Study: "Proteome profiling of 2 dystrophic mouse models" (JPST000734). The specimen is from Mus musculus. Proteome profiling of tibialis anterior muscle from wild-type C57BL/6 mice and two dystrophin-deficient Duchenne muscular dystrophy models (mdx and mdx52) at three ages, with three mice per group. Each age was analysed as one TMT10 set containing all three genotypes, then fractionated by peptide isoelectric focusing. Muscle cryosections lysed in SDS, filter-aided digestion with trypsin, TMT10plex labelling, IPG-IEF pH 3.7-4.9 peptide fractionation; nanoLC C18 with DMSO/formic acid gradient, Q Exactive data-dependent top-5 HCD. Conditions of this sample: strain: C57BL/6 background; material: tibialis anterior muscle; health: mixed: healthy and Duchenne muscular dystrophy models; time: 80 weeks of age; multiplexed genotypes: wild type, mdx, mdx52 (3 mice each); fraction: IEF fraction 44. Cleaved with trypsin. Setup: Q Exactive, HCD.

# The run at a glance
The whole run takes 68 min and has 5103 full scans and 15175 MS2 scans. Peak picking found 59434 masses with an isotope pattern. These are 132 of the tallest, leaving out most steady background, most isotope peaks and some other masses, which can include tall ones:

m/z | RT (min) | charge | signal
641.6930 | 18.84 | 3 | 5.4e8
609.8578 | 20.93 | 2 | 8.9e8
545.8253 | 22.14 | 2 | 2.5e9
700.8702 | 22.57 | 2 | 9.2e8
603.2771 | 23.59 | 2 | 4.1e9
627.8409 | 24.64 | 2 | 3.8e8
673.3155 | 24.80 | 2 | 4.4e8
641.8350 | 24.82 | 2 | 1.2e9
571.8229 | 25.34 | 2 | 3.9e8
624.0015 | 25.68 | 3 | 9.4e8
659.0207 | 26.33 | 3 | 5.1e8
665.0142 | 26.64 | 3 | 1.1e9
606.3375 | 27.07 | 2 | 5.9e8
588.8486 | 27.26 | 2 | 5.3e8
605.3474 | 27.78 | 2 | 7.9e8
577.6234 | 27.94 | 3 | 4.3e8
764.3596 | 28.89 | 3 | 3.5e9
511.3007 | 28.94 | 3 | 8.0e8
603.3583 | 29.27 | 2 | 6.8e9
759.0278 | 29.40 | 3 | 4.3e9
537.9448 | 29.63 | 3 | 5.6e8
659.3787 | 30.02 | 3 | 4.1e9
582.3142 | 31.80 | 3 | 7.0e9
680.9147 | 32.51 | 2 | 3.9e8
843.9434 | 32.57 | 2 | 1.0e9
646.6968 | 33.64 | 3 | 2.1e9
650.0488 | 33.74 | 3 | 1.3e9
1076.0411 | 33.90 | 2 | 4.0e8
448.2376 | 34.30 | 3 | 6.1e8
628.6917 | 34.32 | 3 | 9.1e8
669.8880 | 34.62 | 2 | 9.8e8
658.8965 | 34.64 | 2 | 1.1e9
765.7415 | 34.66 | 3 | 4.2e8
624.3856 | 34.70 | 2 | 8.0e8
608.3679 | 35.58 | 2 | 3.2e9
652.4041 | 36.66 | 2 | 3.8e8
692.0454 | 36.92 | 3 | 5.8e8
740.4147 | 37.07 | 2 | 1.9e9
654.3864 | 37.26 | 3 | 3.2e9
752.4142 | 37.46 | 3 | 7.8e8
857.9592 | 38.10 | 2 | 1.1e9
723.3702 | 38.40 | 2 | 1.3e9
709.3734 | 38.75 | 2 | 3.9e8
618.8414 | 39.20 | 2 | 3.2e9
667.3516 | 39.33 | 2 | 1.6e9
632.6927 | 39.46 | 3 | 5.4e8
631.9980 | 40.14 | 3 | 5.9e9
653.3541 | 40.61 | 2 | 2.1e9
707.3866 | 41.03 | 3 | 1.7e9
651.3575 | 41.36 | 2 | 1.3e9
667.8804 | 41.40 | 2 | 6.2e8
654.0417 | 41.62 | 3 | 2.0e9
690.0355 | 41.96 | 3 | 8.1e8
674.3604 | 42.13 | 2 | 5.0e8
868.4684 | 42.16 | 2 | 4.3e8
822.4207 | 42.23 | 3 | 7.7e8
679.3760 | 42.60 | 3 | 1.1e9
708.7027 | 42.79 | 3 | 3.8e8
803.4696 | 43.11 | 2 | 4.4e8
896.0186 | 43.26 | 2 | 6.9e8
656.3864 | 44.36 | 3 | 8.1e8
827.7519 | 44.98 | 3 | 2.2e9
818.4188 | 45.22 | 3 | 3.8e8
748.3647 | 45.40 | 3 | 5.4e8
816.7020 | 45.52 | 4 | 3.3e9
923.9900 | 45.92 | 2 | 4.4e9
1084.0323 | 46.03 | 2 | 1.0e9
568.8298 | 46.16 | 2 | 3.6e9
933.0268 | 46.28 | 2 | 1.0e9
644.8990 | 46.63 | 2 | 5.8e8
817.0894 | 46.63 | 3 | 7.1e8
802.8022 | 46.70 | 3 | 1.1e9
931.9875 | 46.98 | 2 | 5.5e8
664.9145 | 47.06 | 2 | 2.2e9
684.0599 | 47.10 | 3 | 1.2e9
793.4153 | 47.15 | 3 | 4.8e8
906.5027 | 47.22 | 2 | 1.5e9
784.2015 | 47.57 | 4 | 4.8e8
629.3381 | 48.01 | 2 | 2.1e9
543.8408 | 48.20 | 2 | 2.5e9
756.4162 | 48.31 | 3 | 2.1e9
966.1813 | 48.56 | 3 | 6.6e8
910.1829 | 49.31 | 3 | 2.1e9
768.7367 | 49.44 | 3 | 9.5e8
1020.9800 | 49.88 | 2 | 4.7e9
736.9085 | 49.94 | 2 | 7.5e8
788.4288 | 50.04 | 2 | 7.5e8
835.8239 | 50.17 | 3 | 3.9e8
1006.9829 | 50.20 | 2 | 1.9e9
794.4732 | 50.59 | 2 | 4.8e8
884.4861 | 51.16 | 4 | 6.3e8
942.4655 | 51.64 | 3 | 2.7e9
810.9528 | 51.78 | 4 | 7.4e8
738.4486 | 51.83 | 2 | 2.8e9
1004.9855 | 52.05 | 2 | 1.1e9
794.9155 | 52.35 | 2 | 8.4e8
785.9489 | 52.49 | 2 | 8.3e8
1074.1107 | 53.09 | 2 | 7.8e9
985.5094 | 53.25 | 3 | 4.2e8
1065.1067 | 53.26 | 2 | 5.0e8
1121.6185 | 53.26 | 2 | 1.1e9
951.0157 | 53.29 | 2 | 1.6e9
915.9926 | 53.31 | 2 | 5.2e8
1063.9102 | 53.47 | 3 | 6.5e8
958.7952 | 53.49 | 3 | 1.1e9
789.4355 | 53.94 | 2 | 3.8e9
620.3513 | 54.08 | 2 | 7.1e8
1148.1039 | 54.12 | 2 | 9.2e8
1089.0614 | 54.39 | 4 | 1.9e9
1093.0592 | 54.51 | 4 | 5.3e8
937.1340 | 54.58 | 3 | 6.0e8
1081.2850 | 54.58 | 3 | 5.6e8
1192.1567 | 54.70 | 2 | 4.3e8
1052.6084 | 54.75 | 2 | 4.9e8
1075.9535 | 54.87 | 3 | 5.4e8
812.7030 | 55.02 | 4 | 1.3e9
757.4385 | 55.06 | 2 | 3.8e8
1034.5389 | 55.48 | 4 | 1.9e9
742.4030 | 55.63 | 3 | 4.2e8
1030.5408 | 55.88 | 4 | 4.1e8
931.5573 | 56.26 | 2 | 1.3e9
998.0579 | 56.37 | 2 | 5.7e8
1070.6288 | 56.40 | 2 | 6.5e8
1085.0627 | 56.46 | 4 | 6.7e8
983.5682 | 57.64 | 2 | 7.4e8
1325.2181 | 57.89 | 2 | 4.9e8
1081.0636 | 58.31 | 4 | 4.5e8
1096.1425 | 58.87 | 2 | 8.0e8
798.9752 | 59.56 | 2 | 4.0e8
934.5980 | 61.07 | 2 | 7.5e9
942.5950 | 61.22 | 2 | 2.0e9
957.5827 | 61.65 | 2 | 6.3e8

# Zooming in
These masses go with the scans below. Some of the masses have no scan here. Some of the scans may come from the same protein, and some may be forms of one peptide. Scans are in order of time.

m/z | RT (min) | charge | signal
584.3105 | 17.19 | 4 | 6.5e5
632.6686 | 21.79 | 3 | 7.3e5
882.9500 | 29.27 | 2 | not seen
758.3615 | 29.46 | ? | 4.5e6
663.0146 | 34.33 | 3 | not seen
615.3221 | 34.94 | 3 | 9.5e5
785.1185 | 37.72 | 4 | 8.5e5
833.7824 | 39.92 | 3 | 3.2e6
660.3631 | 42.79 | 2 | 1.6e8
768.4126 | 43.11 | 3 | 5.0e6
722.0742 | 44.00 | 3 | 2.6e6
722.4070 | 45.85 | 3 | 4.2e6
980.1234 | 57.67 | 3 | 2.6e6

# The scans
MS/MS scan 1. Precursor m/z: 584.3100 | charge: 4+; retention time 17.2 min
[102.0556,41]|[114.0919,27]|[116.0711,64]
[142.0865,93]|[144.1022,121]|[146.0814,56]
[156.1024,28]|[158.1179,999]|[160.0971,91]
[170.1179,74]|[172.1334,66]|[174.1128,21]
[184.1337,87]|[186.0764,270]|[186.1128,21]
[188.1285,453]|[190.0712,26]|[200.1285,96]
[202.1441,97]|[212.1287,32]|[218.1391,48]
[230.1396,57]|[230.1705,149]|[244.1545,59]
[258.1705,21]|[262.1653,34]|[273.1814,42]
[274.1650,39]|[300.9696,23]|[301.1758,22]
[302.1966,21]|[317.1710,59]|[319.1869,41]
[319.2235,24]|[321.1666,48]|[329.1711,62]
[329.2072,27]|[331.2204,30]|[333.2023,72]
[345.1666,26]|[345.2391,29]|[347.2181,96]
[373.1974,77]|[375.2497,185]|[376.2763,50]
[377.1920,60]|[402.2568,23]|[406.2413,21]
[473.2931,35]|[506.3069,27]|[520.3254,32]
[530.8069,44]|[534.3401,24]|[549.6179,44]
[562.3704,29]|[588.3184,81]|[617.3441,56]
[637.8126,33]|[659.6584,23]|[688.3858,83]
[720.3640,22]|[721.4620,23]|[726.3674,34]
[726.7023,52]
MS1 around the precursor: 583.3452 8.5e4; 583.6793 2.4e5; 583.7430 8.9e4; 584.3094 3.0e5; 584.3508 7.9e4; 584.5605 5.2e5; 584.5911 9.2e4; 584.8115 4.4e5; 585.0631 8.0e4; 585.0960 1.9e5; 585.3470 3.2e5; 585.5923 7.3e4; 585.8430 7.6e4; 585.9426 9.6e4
Marked peaks: y1 376.2763 | y3 520.3254 | y4 617.3441 | y5 688.3858 | y10²⁺ 637.8126 | b1 331.2204 | b2 402.2568 | b3 473.2931 | b4 588.3184 | b6²⁺ 530.8069 | b7³⁺ 406.2413 | b11³⁺ 549.6179 | immonium E 102.0556 | cleaved tag 230.1705
Putative peptide: (+229.16)-TAADK(+229.16)DRGEEDAD(-18.01)GSK(+229.16) 0.35 / something else 0.65

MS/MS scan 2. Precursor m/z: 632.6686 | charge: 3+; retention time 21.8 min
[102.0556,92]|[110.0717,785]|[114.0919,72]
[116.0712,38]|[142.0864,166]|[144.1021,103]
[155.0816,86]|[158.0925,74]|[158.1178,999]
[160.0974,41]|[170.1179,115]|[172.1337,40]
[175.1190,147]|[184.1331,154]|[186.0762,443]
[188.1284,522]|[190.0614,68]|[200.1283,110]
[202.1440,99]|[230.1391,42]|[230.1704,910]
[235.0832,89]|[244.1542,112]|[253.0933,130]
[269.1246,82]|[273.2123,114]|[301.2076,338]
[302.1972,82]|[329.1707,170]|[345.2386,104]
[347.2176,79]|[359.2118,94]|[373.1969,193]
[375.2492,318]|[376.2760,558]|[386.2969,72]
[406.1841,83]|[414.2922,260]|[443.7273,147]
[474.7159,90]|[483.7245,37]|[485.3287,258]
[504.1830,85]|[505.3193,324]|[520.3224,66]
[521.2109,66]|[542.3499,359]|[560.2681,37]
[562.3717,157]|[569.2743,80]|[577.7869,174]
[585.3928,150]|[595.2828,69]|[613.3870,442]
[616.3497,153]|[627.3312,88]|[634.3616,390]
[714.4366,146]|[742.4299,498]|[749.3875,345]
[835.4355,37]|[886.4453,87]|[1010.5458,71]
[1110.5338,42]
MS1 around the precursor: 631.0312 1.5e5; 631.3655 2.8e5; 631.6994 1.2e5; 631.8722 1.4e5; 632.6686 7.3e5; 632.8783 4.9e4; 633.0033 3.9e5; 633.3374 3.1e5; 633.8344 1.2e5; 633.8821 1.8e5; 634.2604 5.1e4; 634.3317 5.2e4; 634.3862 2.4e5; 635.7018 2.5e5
Marked peaks: y1 376.2760 | y2 505.3193 | y3 634.3616 | y4 749.3875 | y5 886.4453 | y5²⁺ 443.7273 | y8²⁺ 577.7869 | b1 301.2076 | b2 414.2922 | b3 485.3287 | b4 542.3499 | b5 613.3870 | b6 742.4299 | b9 1010.5458 | y2-H2O²⁺ 244.1542 | y3-H2O 616.3497 | y8-NH3²⁺ 569.2743 | a1 273.2123 | a2 386.2969 | a5 585.3928 | a6 714.4366 | internal-PG 155.0816 | internal-HD 253.0933 | internal-PGN 269.1246 | internal-PGNH 406.1841 | internal-PGNHD 521.2109 | immonium E 102.0556 | immonium H 110.0717 | cleaved tag 230.1704
Putative peptide: (+229.16)-ALAGAEPGNHDEEK(+229.16) 0.99

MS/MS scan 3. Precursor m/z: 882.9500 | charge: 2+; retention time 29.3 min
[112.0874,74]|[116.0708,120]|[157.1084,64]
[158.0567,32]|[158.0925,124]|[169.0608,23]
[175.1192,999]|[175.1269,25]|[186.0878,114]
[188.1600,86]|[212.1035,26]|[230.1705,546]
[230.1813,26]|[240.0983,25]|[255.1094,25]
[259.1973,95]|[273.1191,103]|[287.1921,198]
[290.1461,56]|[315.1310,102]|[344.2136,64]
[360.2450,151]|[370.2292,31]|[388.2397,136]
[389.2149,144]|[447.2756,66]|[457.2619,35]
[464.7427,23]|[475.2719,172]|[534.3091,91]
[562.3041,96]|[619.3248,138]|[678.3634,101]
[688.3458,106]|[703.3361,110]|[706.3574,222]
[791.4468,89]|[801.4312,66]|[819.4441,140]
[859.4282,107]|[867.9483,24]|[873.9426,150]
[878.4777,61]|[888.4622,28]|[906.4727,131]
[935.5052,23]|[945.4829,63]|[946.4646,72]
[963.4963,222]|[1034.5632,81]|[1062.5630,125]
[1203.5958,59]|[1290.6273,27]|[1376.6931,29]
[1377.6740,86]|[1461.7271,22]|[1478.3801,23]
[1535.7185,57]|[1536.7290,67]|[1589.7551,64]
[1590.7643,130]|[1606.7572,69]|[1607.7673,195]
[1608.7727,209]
Marked peaks: y1 175.1192 | y2 290.1461 | y3 389.2149 | y6 703.3361 | y8 859.4282 | y9 946.4646 | y12 1203.5958 | y13 1290.6273 | y14 1377.6740 | b1 287.1921 | b2 388.2397 | b3 475.2719 | b4 562.3041 | b5 619.3248 | b6 706.3574 | b7 819.4441 | b8 906.4727 | b9 963.4963 | b10 1062.5630 | b13 1376.6931 | y1-H2O 157.1084 | y1-NH3 158.0925 | y2-NH3 273.1191 | b2-H2O 370.2292 | b3-H2O 457.2619 | b6-H2O 688.3458 | b7-H2O 801.4312 | b8-H2O 888.4622 | b9-H2O 945.4829 | a1 259.1973 | a2 360.2450 | a3 447.2756 | a4 534.3091 | a6 678.3634 | a7 791.4468 | a8 878.4777 | a9 935.5052 | a10 1034.5632 | parent-H2O²⁺ 873.9426 | internal-GQ 186.0878 | internal-GQE 315.1310 | immonium R-NH3 112.0874 | cleaved tag 230.1705
Putative peptide: (+229.16)-GTSSGSLSGVGQEVDR 0.99

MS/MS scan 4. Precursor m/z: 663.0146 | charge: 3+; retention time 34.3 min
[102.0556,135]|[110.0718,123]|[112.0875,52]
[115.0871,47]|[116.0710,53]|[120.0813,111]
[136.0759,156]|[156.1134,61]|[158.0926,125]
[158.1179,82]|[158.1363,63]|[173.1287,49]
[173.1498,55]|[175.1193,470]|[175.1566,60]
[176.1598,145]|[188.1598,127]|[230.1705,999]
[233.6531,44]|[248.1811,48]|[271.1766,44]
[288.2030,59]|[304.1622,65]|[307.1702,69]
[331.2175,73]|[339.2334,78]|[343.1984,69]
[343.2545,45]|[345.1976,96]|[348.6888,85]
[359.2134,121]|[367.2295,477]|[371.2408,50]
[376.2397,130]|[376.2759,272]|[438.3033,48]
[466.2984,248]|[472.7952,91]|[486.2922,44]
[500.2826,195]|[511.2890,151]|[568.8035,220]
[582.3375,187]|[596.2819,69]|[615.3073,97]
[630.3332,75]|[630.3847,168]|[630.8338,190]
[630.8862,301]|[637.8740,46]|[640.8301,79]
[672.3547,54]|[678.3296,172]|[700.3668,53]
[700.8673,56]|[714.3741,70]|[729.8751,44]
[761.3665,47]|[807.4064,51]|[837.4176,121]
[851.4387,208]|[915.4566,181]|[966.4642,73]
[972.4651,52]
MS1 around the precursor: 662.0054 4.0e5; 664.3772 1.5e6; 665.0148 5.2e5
Marked peaks: y1 175.1193 | y2 288.2030 | y8 851.4387 | y9 966.4642 | b1 359.2134 | b4²⁺ 511.2890 | b5²⁺ 568.8035 | b7²⁺ 640.8301 | y1-NH3 158.0926 | y2-NH3 271.1766 | a1 331.2175 | immonium E 102.0556 | immonium R-NH3 112.0875 | immonium F 120.0813 | cleaved tag 230.1705
Putative peptide: (+229.16)-EW(+3.99)K(+229.16)DDSGFQGSLR 0.90

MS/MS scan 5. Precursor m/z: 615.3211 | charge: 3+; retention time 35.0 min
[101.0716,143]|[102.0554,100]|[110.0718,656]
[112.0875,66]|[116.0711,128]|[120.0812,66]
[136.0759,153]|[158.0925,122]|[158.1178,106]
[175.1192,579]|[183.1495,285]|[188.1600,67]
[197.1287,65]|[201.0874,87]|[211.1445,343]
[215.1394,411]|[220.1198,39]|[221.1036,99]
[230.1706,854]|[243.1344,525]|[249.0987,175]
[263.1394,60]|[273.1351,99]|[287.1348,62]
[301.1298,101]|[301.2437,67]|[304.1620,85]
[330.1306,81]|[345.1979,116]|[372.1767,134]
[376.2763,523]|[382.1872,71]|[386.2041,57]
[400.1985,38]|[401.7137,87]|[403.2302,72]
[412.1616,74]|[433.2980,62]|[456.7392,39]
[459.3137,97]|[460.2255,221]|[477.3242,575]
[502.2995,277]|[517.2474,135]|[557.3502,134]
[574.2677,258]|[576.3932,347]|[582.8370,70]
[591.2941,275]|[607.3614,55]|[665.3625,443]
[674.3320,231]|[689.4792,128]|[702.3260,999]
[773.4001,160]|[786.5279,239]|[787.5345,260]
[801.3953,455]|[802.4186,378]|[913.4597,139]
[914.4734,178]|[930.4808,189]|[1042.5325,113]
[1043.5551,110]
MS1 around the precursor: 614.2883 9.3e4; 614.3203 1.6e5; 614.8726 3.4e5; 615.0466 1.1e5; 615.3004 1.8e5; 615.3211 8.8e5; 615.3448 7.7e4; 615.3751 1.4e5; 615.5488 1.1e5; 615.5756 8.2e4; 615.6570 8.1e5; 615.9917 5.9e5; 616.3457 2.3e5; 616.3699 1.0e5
Marked peaks: y1 175.1192 | y2 304.1620 | y3 403.2302 | y4 502.2995 | y5 665.3625 | y6 802.4186 | y6²⁺ 401.7137 | y7 930.4808 | y8 1043.5551 | b1 345.1979 | b2 460.2255 | b3 517.2474 | b4 574.2677 | b5 702.3260 | b6 801.3953 | b7 914.4734 | b8 1042.5325 | y1-NH3 158.0925 | y2-NH3 287.1348 | y3-NH3 386.2041 | y7-NH3 913.4597 | y7-H2O²⁺ 456.7392 | a5 674.3320 | a6 773.4001 | internal-YV 263.1394 | internal-HY-CO 273.1351 | internal-HY 301.1298 | internal-HYV 400.1985 | immonium Q 101.0716 | immonium E 102.0554 | immonium H 110.0718 | immonium R-NH3 112.0875 | immonium Y 136.0759 | cleaved tag 230.1706
Putative peptide: (+229.16)-DN(+0.98)GGQVIQHYVVER 0.99

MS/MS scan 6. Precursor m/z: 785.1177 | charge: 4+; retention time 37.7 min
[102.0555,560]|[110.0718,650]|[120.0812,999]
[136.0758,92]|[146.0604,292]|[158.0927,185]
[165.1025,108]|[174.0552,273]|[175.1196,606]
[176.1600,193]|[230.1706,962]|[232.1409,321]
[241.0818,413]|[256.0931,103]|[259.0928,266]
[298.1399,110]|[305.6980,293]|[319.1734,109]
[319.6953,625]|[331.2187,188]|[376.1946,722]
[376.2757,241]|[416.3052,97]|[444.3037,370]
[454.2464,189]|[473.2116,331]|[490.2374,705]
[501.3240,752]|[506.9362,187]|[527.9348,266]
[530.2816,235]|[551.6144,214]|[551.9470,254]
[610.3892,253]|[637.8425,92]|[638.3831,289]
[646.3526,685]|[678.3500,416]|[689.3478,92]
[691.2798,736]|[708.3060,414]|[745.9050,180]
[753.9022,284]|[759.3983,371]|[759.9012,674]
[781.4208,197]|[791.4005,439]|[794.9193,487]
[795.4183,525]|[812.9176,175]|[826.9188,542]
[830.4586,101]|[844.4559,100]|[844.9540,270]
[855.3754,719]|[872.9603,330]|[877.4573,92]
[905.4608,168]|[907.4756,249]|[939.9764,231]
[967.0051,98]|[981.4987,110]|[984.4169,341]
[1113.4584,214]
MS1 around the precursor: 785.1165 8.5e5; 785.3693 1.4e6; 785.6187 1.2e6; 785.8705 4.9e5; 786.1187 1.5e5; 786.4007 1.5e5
Marked peaks: y1 175.1196 | y2 232.1409 | y3 319.1734 | y4 376.1946 | y5 490.2374 | y6 708.3060 | y7 855.3754 | y8 984.4169 | y9 1113.4584 | b1 331.2187 | b2 444.3037 | b3 501.3240 | b4 638.3831 | b4²⁺ 319.6953 | b10²⁺ 678.3500 | b12²⁺ 791.4005 | b12³⁺ 527.9348 | b13²⁺ 826.9188 | b13³⁺ 551.6144 | y1-NH3 158.0927 | y5-NH3 473.2116 | y6-NH3 691.2798 | a2 416.3052 | a4 610.3892 | internal-EE-H2O 241.0818 | internal-EE 259.0928 | internal-PEA 298.1399 | immonium E 102.0555 | immonium H 110.0718 | immonium F 120.0812 | cleaved tag 230.1706 | b13³⁺ M+1 551.9470
Putative peptide: (+229.16)-TLGHM(+15.99)EGLRDPEAVGSEEEFW(+31.99)NGSGR 0.90

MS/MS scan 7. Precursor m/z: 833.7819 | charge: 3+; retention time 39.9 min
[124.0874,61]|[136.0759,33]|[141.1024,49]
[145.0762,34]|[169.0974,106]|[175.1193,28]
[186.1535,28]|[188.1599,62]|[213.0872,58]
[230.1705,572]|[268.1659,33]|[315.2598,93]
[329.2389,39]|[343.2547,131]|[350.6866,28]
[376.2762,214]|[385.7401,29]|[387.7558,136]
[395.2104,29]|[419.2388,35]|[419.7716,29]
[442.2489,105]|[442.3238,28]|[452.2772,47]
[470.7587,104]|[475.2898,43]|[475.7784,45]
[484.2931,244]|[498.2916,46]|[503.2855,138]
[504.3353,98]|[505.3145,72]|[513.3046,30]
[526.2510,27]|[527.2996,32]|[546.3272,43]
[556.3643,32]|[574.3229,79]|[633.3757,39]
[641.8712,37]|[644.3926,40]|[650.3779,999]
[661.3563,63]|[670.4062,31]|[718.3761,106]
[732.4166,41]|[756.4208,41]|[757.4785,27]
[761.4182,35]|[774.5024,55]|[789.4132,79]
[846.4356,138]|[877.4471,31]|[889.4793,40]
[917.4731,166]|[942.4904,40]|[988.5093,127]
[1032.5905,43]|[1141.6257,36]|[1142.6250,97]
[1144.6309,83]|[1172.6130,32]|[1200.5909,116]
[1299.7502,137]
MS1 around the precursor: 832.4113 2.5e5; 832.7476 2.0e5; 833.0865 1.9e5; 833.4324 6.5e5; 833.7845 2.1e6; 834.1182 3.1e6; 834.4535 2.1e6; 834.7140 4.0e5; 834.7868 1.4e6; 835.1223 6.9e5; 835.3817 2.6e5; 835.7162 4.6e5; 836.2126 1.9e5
Marked peaks: y1 376.2762 | y2 505.3145 | y4 774.5024 | y4²⁺ 387.7558 | y5²⁺ 452.2772 | y6 1032.5905 | y9 1299.7502 | y9²⁺ 650.3779 | y11²⁺ 756.4208 | b1 343.2547 | b2 503.2855 | b3 574.3229 | b4 661.3563 | b5 718.3761 | b6 789.4132 | b7 846.4356 | b8 917.4731 | b9 988.5093 | b11 1200.5909 | y3-NH3 644.3926 | y4-NH3 757.4785 | y9-NH3²⁺ 641.8712 | a1 315.2598 | a2 475.2898 | a3 546.3272 | a6 761.4182 | a8 889.4793 | internal-AP-CO 141.1024 | internal-AP 169.0974 | internal-PD 213.0872 | internal-PAV 268.1659 | internal-PAVEE 526.2510 | cleaved tag 230.1705
Putative peptide: (+229.16)-LC(+57.02)ASGAGAAPDPAVEEIREK(+229.16) 0.99

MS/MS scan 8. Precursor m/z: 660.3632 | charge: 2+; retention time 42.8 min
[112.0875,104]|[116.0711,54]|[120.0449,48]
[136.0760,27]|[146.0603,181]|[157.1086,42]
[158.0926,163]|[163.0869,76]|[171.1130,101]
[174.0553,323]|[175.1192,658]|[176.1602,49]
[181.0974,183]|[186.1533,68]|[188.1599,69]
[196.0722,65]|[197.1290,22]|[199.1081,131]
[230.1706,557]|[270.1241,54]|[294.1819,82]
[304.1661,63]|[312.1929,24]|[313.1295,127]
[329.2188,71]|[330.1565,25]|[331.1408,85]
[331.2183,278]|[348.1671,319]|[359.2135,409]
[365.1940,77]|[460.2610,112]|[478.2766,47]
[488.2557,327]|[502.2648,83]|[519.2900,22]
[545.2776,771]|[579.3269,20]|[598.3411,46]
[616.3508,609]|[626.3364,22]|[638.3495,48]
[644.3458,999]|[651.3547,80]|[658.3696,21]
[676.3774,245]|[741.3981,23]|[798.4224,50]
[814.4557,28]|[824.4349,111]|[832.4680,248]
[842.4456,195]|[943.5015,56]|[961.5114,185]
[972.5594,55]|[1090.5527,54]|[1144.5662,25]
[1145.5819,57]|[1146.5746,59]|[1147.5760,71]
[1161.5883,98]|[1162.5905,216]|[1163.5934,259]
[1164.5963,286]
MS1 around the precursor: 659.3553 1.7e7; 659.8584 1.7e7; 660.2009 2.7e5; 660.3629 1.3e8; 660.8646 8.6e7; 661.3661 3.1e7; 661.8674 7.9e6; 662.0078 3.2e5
Marked peaks: y1 175.1192 | y2 365.1940 | y3 478.2766 | y4 579.3269 | y5 676.3774 | y7 832.4680 | y8 961.5114 | b1 359.2135 | b2 488.2557 | b3 545.2776 | b4 644.3458 | b5 741.3981 | b6 842.4456 | y1-H2O 157.1086 | y1-NH3 158.0926 | y2-NH3 348.1671 | y5-H2O 658.3696 | y7-H2O 814.4557 | y8-H2O 943.5015 | b4-H2O 626.3364 | b6-H2O 824.4349 | a1 331.2183 | a2 460.2610 | a4 616.3508 | parent-H2O²⁺ 651.3547 | internal-PT-CO 171.1130 | internal-PT-H2O 181.0974 | internal-VP 197.1290 | internal-PT 199.1081 | internal-PTL-H2O 294.1819 | internal-LW(+3.99) 304.1661 | internal-PTL 312.1929 | internal-PTLW(+3.99) 502.2648 | immonium R-NH3 112.0875 | cleaved tag 230.1706
Putative peptide: (+229.16)-EEGVPTLW(+3.99)R 0.90

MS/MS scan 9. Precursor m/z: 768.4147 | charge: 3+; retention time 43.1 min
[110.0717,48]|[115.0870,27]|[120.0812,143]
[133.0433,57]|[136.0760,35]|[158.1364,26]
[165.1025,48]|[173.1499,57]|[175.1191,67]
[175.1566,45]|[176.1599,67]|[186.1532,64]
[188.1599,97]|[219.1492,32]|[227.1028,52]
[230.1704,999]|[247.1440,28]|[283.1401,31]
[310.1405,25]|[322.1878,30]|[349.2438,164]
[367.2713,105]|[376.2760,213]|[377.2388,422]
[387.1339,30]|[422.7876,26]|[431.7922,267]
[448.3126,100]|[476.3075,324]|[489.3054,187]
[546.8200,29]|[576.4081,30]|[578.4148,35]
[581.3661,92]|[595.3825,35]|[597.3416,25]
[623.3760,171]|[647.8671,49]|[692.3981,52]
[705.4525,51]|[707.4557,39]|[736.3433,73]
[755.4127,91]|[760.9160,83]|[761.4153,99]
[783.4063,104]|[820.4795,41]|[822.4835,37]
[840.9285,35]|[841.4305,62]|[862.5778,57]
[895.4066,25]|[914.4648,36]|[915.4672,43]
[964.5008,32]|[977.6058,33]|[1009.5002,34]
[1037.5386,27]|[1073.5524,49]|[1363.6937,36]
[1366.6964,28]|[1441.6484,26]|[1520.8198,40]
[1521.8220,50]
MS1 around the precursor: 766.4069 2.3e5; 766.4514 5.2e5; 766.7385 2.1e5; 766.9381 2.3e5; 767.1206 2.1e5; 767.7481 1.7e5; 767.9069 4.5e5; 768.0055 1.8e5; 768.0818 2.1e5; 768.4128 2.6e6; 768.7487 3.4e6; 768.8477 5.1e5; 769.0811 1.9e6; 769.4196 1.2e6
Marked peaks: y1 376.2760 | y2²⁺ 367.2713 | y3 862.5778 | y3²⁺ 431.7922 | y4 977.6058 | y4²⁺ 489.3054 | y5²⁺ 546.8200 | y6²⁺ 597.3416 | y7²⁺ 647.8671 | y9 1520.8198 | y9²⁺ 760.9160 | y10²⁺ 840.9285 | y11²⁺ 914.4648 | b1 377.2388 | b2 476.3075 | b3 623.3760 | b4 783.4063 | b6 1009.5002 | b10 1441.6484 | y3-H2O²⁺ 422.7876 | a1 349.2438 | a2 448.3126 | a3 595.3825 | a4 755.4127 | internal-VF-CO 219.1492 | internal-PE 227.1028 | internal-VF 247.1440 | internal-C(+57.02)PE 387.1339 | immonium F 120.0812 | immonium C(cam) 133.0433 | cleaved tag 230.1704 | y9²⁺ M+1 761.4153 | y10²⁺ M+1 841.4305 | y9 M+1 1521.8220
Putative peptide: (+229.16)-FVFC(+57.02)PETTDDEK(+229.16)K(+229.16) 0.99

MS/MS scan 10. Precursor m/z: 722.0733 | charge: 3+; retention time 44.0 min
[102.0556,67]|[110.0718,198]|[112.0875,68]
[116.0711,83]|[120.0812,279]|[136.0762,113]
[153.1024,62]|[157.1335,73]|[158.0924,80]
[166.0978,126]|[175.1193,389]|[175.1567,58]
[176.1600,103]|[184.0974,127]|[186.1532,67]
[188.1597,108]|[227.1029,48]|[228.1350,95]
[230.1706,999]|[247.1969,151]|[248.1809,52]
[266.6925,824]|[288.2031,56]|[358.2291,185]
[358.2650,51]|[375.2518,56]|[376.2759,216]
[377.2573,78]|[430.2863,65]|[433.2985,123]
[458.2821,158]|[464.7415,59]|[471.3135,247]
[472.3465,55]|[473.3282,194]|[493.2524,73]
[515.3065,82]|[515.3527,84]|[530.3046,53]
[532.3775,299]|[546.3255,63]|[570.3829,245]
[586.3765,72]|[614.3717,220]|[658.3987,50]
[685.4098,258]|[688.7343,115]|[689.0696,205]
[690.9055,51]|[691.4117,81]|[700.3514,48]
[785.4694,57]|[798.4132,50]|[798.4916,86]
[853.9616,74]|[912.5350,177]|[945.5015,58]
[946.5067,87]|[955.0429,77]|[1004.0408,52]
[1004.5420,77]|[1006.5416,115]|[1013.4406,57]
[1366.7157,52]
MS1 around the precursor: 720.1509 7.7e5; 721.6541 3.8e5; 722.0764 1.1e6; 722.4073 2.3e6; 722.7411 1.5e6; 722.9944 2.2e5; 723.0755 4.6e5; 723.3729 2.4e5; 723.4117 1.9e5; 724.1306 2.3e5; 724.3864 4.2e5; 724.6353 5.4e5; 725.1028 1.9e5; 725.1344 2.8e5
Marked peaks: y1 175.1193 | y2 532.3775 | y2²⁺ 266.6925 | y6 1006.5416 | y9 1366.7157 | y13²⁺ 853.9616 | b1 458.2821 | b2 515.3065 | b3 614.3717 | b4 685.4098 | b5 798.4916 | b6 912.5350 | b7²⁺ 530.3046 | y1-NH3 158.0924 | y2-NH3 515.3527 | a1 430.2863 | a3 586.3765 | internal-GVA 228.1350 | immonium E 102.0556 | immonium R-NH3 112.0875 | immonium F 120.0812 | cleaved tag 230.1706
Putative peptide: (+229.16)-K(+100.02)GVAINFVTEEDK(+229.16)R 0.90

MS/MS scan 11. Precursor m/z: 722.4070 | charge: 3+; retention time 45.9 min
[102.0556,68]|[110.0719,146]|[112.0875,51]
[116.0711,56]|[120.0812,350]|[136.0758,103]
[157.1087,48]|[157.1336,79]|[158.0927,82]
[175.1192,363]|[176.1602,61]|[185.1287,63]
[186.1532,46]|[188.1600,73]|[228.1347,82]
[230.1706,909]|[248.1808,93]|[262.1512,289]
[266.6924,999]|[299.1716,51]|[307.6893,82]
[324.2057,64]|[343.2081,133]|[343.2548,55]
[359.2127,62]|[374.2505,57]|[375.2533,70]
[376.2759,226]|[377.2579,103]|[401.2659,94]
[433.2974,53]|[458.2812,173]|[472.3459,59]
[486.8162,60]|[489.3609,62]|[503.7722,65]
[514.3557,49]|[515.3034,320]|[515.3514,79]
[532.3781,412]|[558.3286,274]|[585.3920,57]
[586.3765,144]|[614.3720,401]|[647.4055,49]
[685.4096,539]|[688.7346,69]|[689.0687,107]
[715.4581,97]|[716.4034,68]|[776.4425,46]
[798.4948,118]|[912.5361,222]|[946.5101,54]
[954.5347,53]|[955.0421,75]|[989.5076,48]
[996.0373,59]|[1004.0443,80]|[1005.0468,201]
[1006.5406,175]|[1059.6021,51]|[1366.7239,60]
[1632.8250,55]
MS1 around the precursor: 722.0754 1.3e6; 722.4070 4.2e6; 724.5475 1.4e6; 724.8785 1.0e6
Marked peaks: y1 175.1192 | y2 532.3781 | y2²⁺ 266.6924 | y3 647.4055 | y3²⁺ 324.2057 | y4 776.4425 | y6 1006.5406 | y6²⁺ 503.7722 | y9 1366.7239 | b1 458.2812 | b2 515.3034 | b3 614.3720 | b3²⁺ 307.6893 | b4 685.4096 | b4²⁺ 343.2081 | b5 798.4948 | b6 912.5361 | b7 1059.6021 | b12 1632.8250 | y1-H2O 157.1087 | y1-NH3 158.0927 | y2-NH3 515.3514 | y6-NH3 989.5076 | a3 586.3765 | parent-NH3³⁺ 716.4034 | internal-AI-CO 157.1336 | internal-AI 185.1287 | internal-IN 228.1347 | internal-AIN 299.1716 | immonium E 102.0556 | immonium R-NH3 112.0875 | immonium F 120.0812 | cleaved tag 230.1706
Putative peptide: (+229.16)-K(+100.02)GVAINFVTEEDK(+229.16)R isolated at M+1 0.90

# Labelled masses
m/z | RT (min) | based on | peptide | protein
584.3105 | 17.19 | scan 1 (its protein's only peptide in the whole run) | (+229.16)-TAADK(+229.16)DRGEEDAD(-18.01)GSK(+229.16) (only a guess) | Eif4g1, if the peptide is right (rests on one peptide)
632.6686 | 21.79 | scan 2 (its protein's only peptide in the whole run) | (+229.16)-ALAGAEPGNHDEEK(+229.16) | Tacc2 (rests on one peptide)
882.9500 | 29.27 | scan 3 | (+229.16)-GTSSGSLSGVGQEVDR | Igfn1
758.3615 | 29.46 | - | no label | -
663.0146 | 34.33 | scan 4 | (+229.16)-EW(+3.99)K(+229.16)DDSGFQGSLR | Igfn1
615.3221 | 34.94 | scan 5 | (+229.16)-DN(+0.98)GGQVIQHYVVER | Igfn1
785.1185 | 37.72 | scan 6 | (+229.16)-TLGHM(+15.99)EGLRDPEAVGSEEEFW(+31.99)NGSGR | Igfn1
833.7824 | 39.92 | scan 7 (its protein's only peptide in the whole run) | (+229.16)-LC(+57.02)ASGAGAAPDPAVEEIREK(+229.16) | Nubp1 (rests on one peptide)
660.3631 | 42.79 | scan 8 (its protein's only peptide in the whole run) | (+229.16)-EEGVPTLW(+3.99)R | Slc25a11 (rests on one peptide)
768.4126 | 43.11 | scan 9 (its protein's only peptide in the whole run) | (+229.16)-FVFC(+57.02)PETTDDEK(+229.16)K(+229.16) | Rabgef1 (rests on one peptide)
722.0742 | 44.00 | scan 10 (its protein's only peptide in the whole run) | (+229.16)-K(+100.02)GVAINFVTEEDK(+229.16)R | Eif4a2 (rests on one peptide)
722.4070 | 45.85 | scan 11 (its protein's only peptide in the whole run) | (+229.16)-K(+100.02)GVAINFVTEEDK(+229.16)R isolated at M+1 | Eif4a2 (rests on one peptide)
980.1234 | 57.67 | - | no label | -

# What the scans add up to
- Scans 3, 4, 5 and 6: 4 peptides of Immunoglobulin-like and fibronectin type III domain-containing protein 1 (Igfn1, Q3KNY0). These scans cover residues 1045-1070, 1654-1666, 1743-1758 and 2268-2281 of its 2849 residues.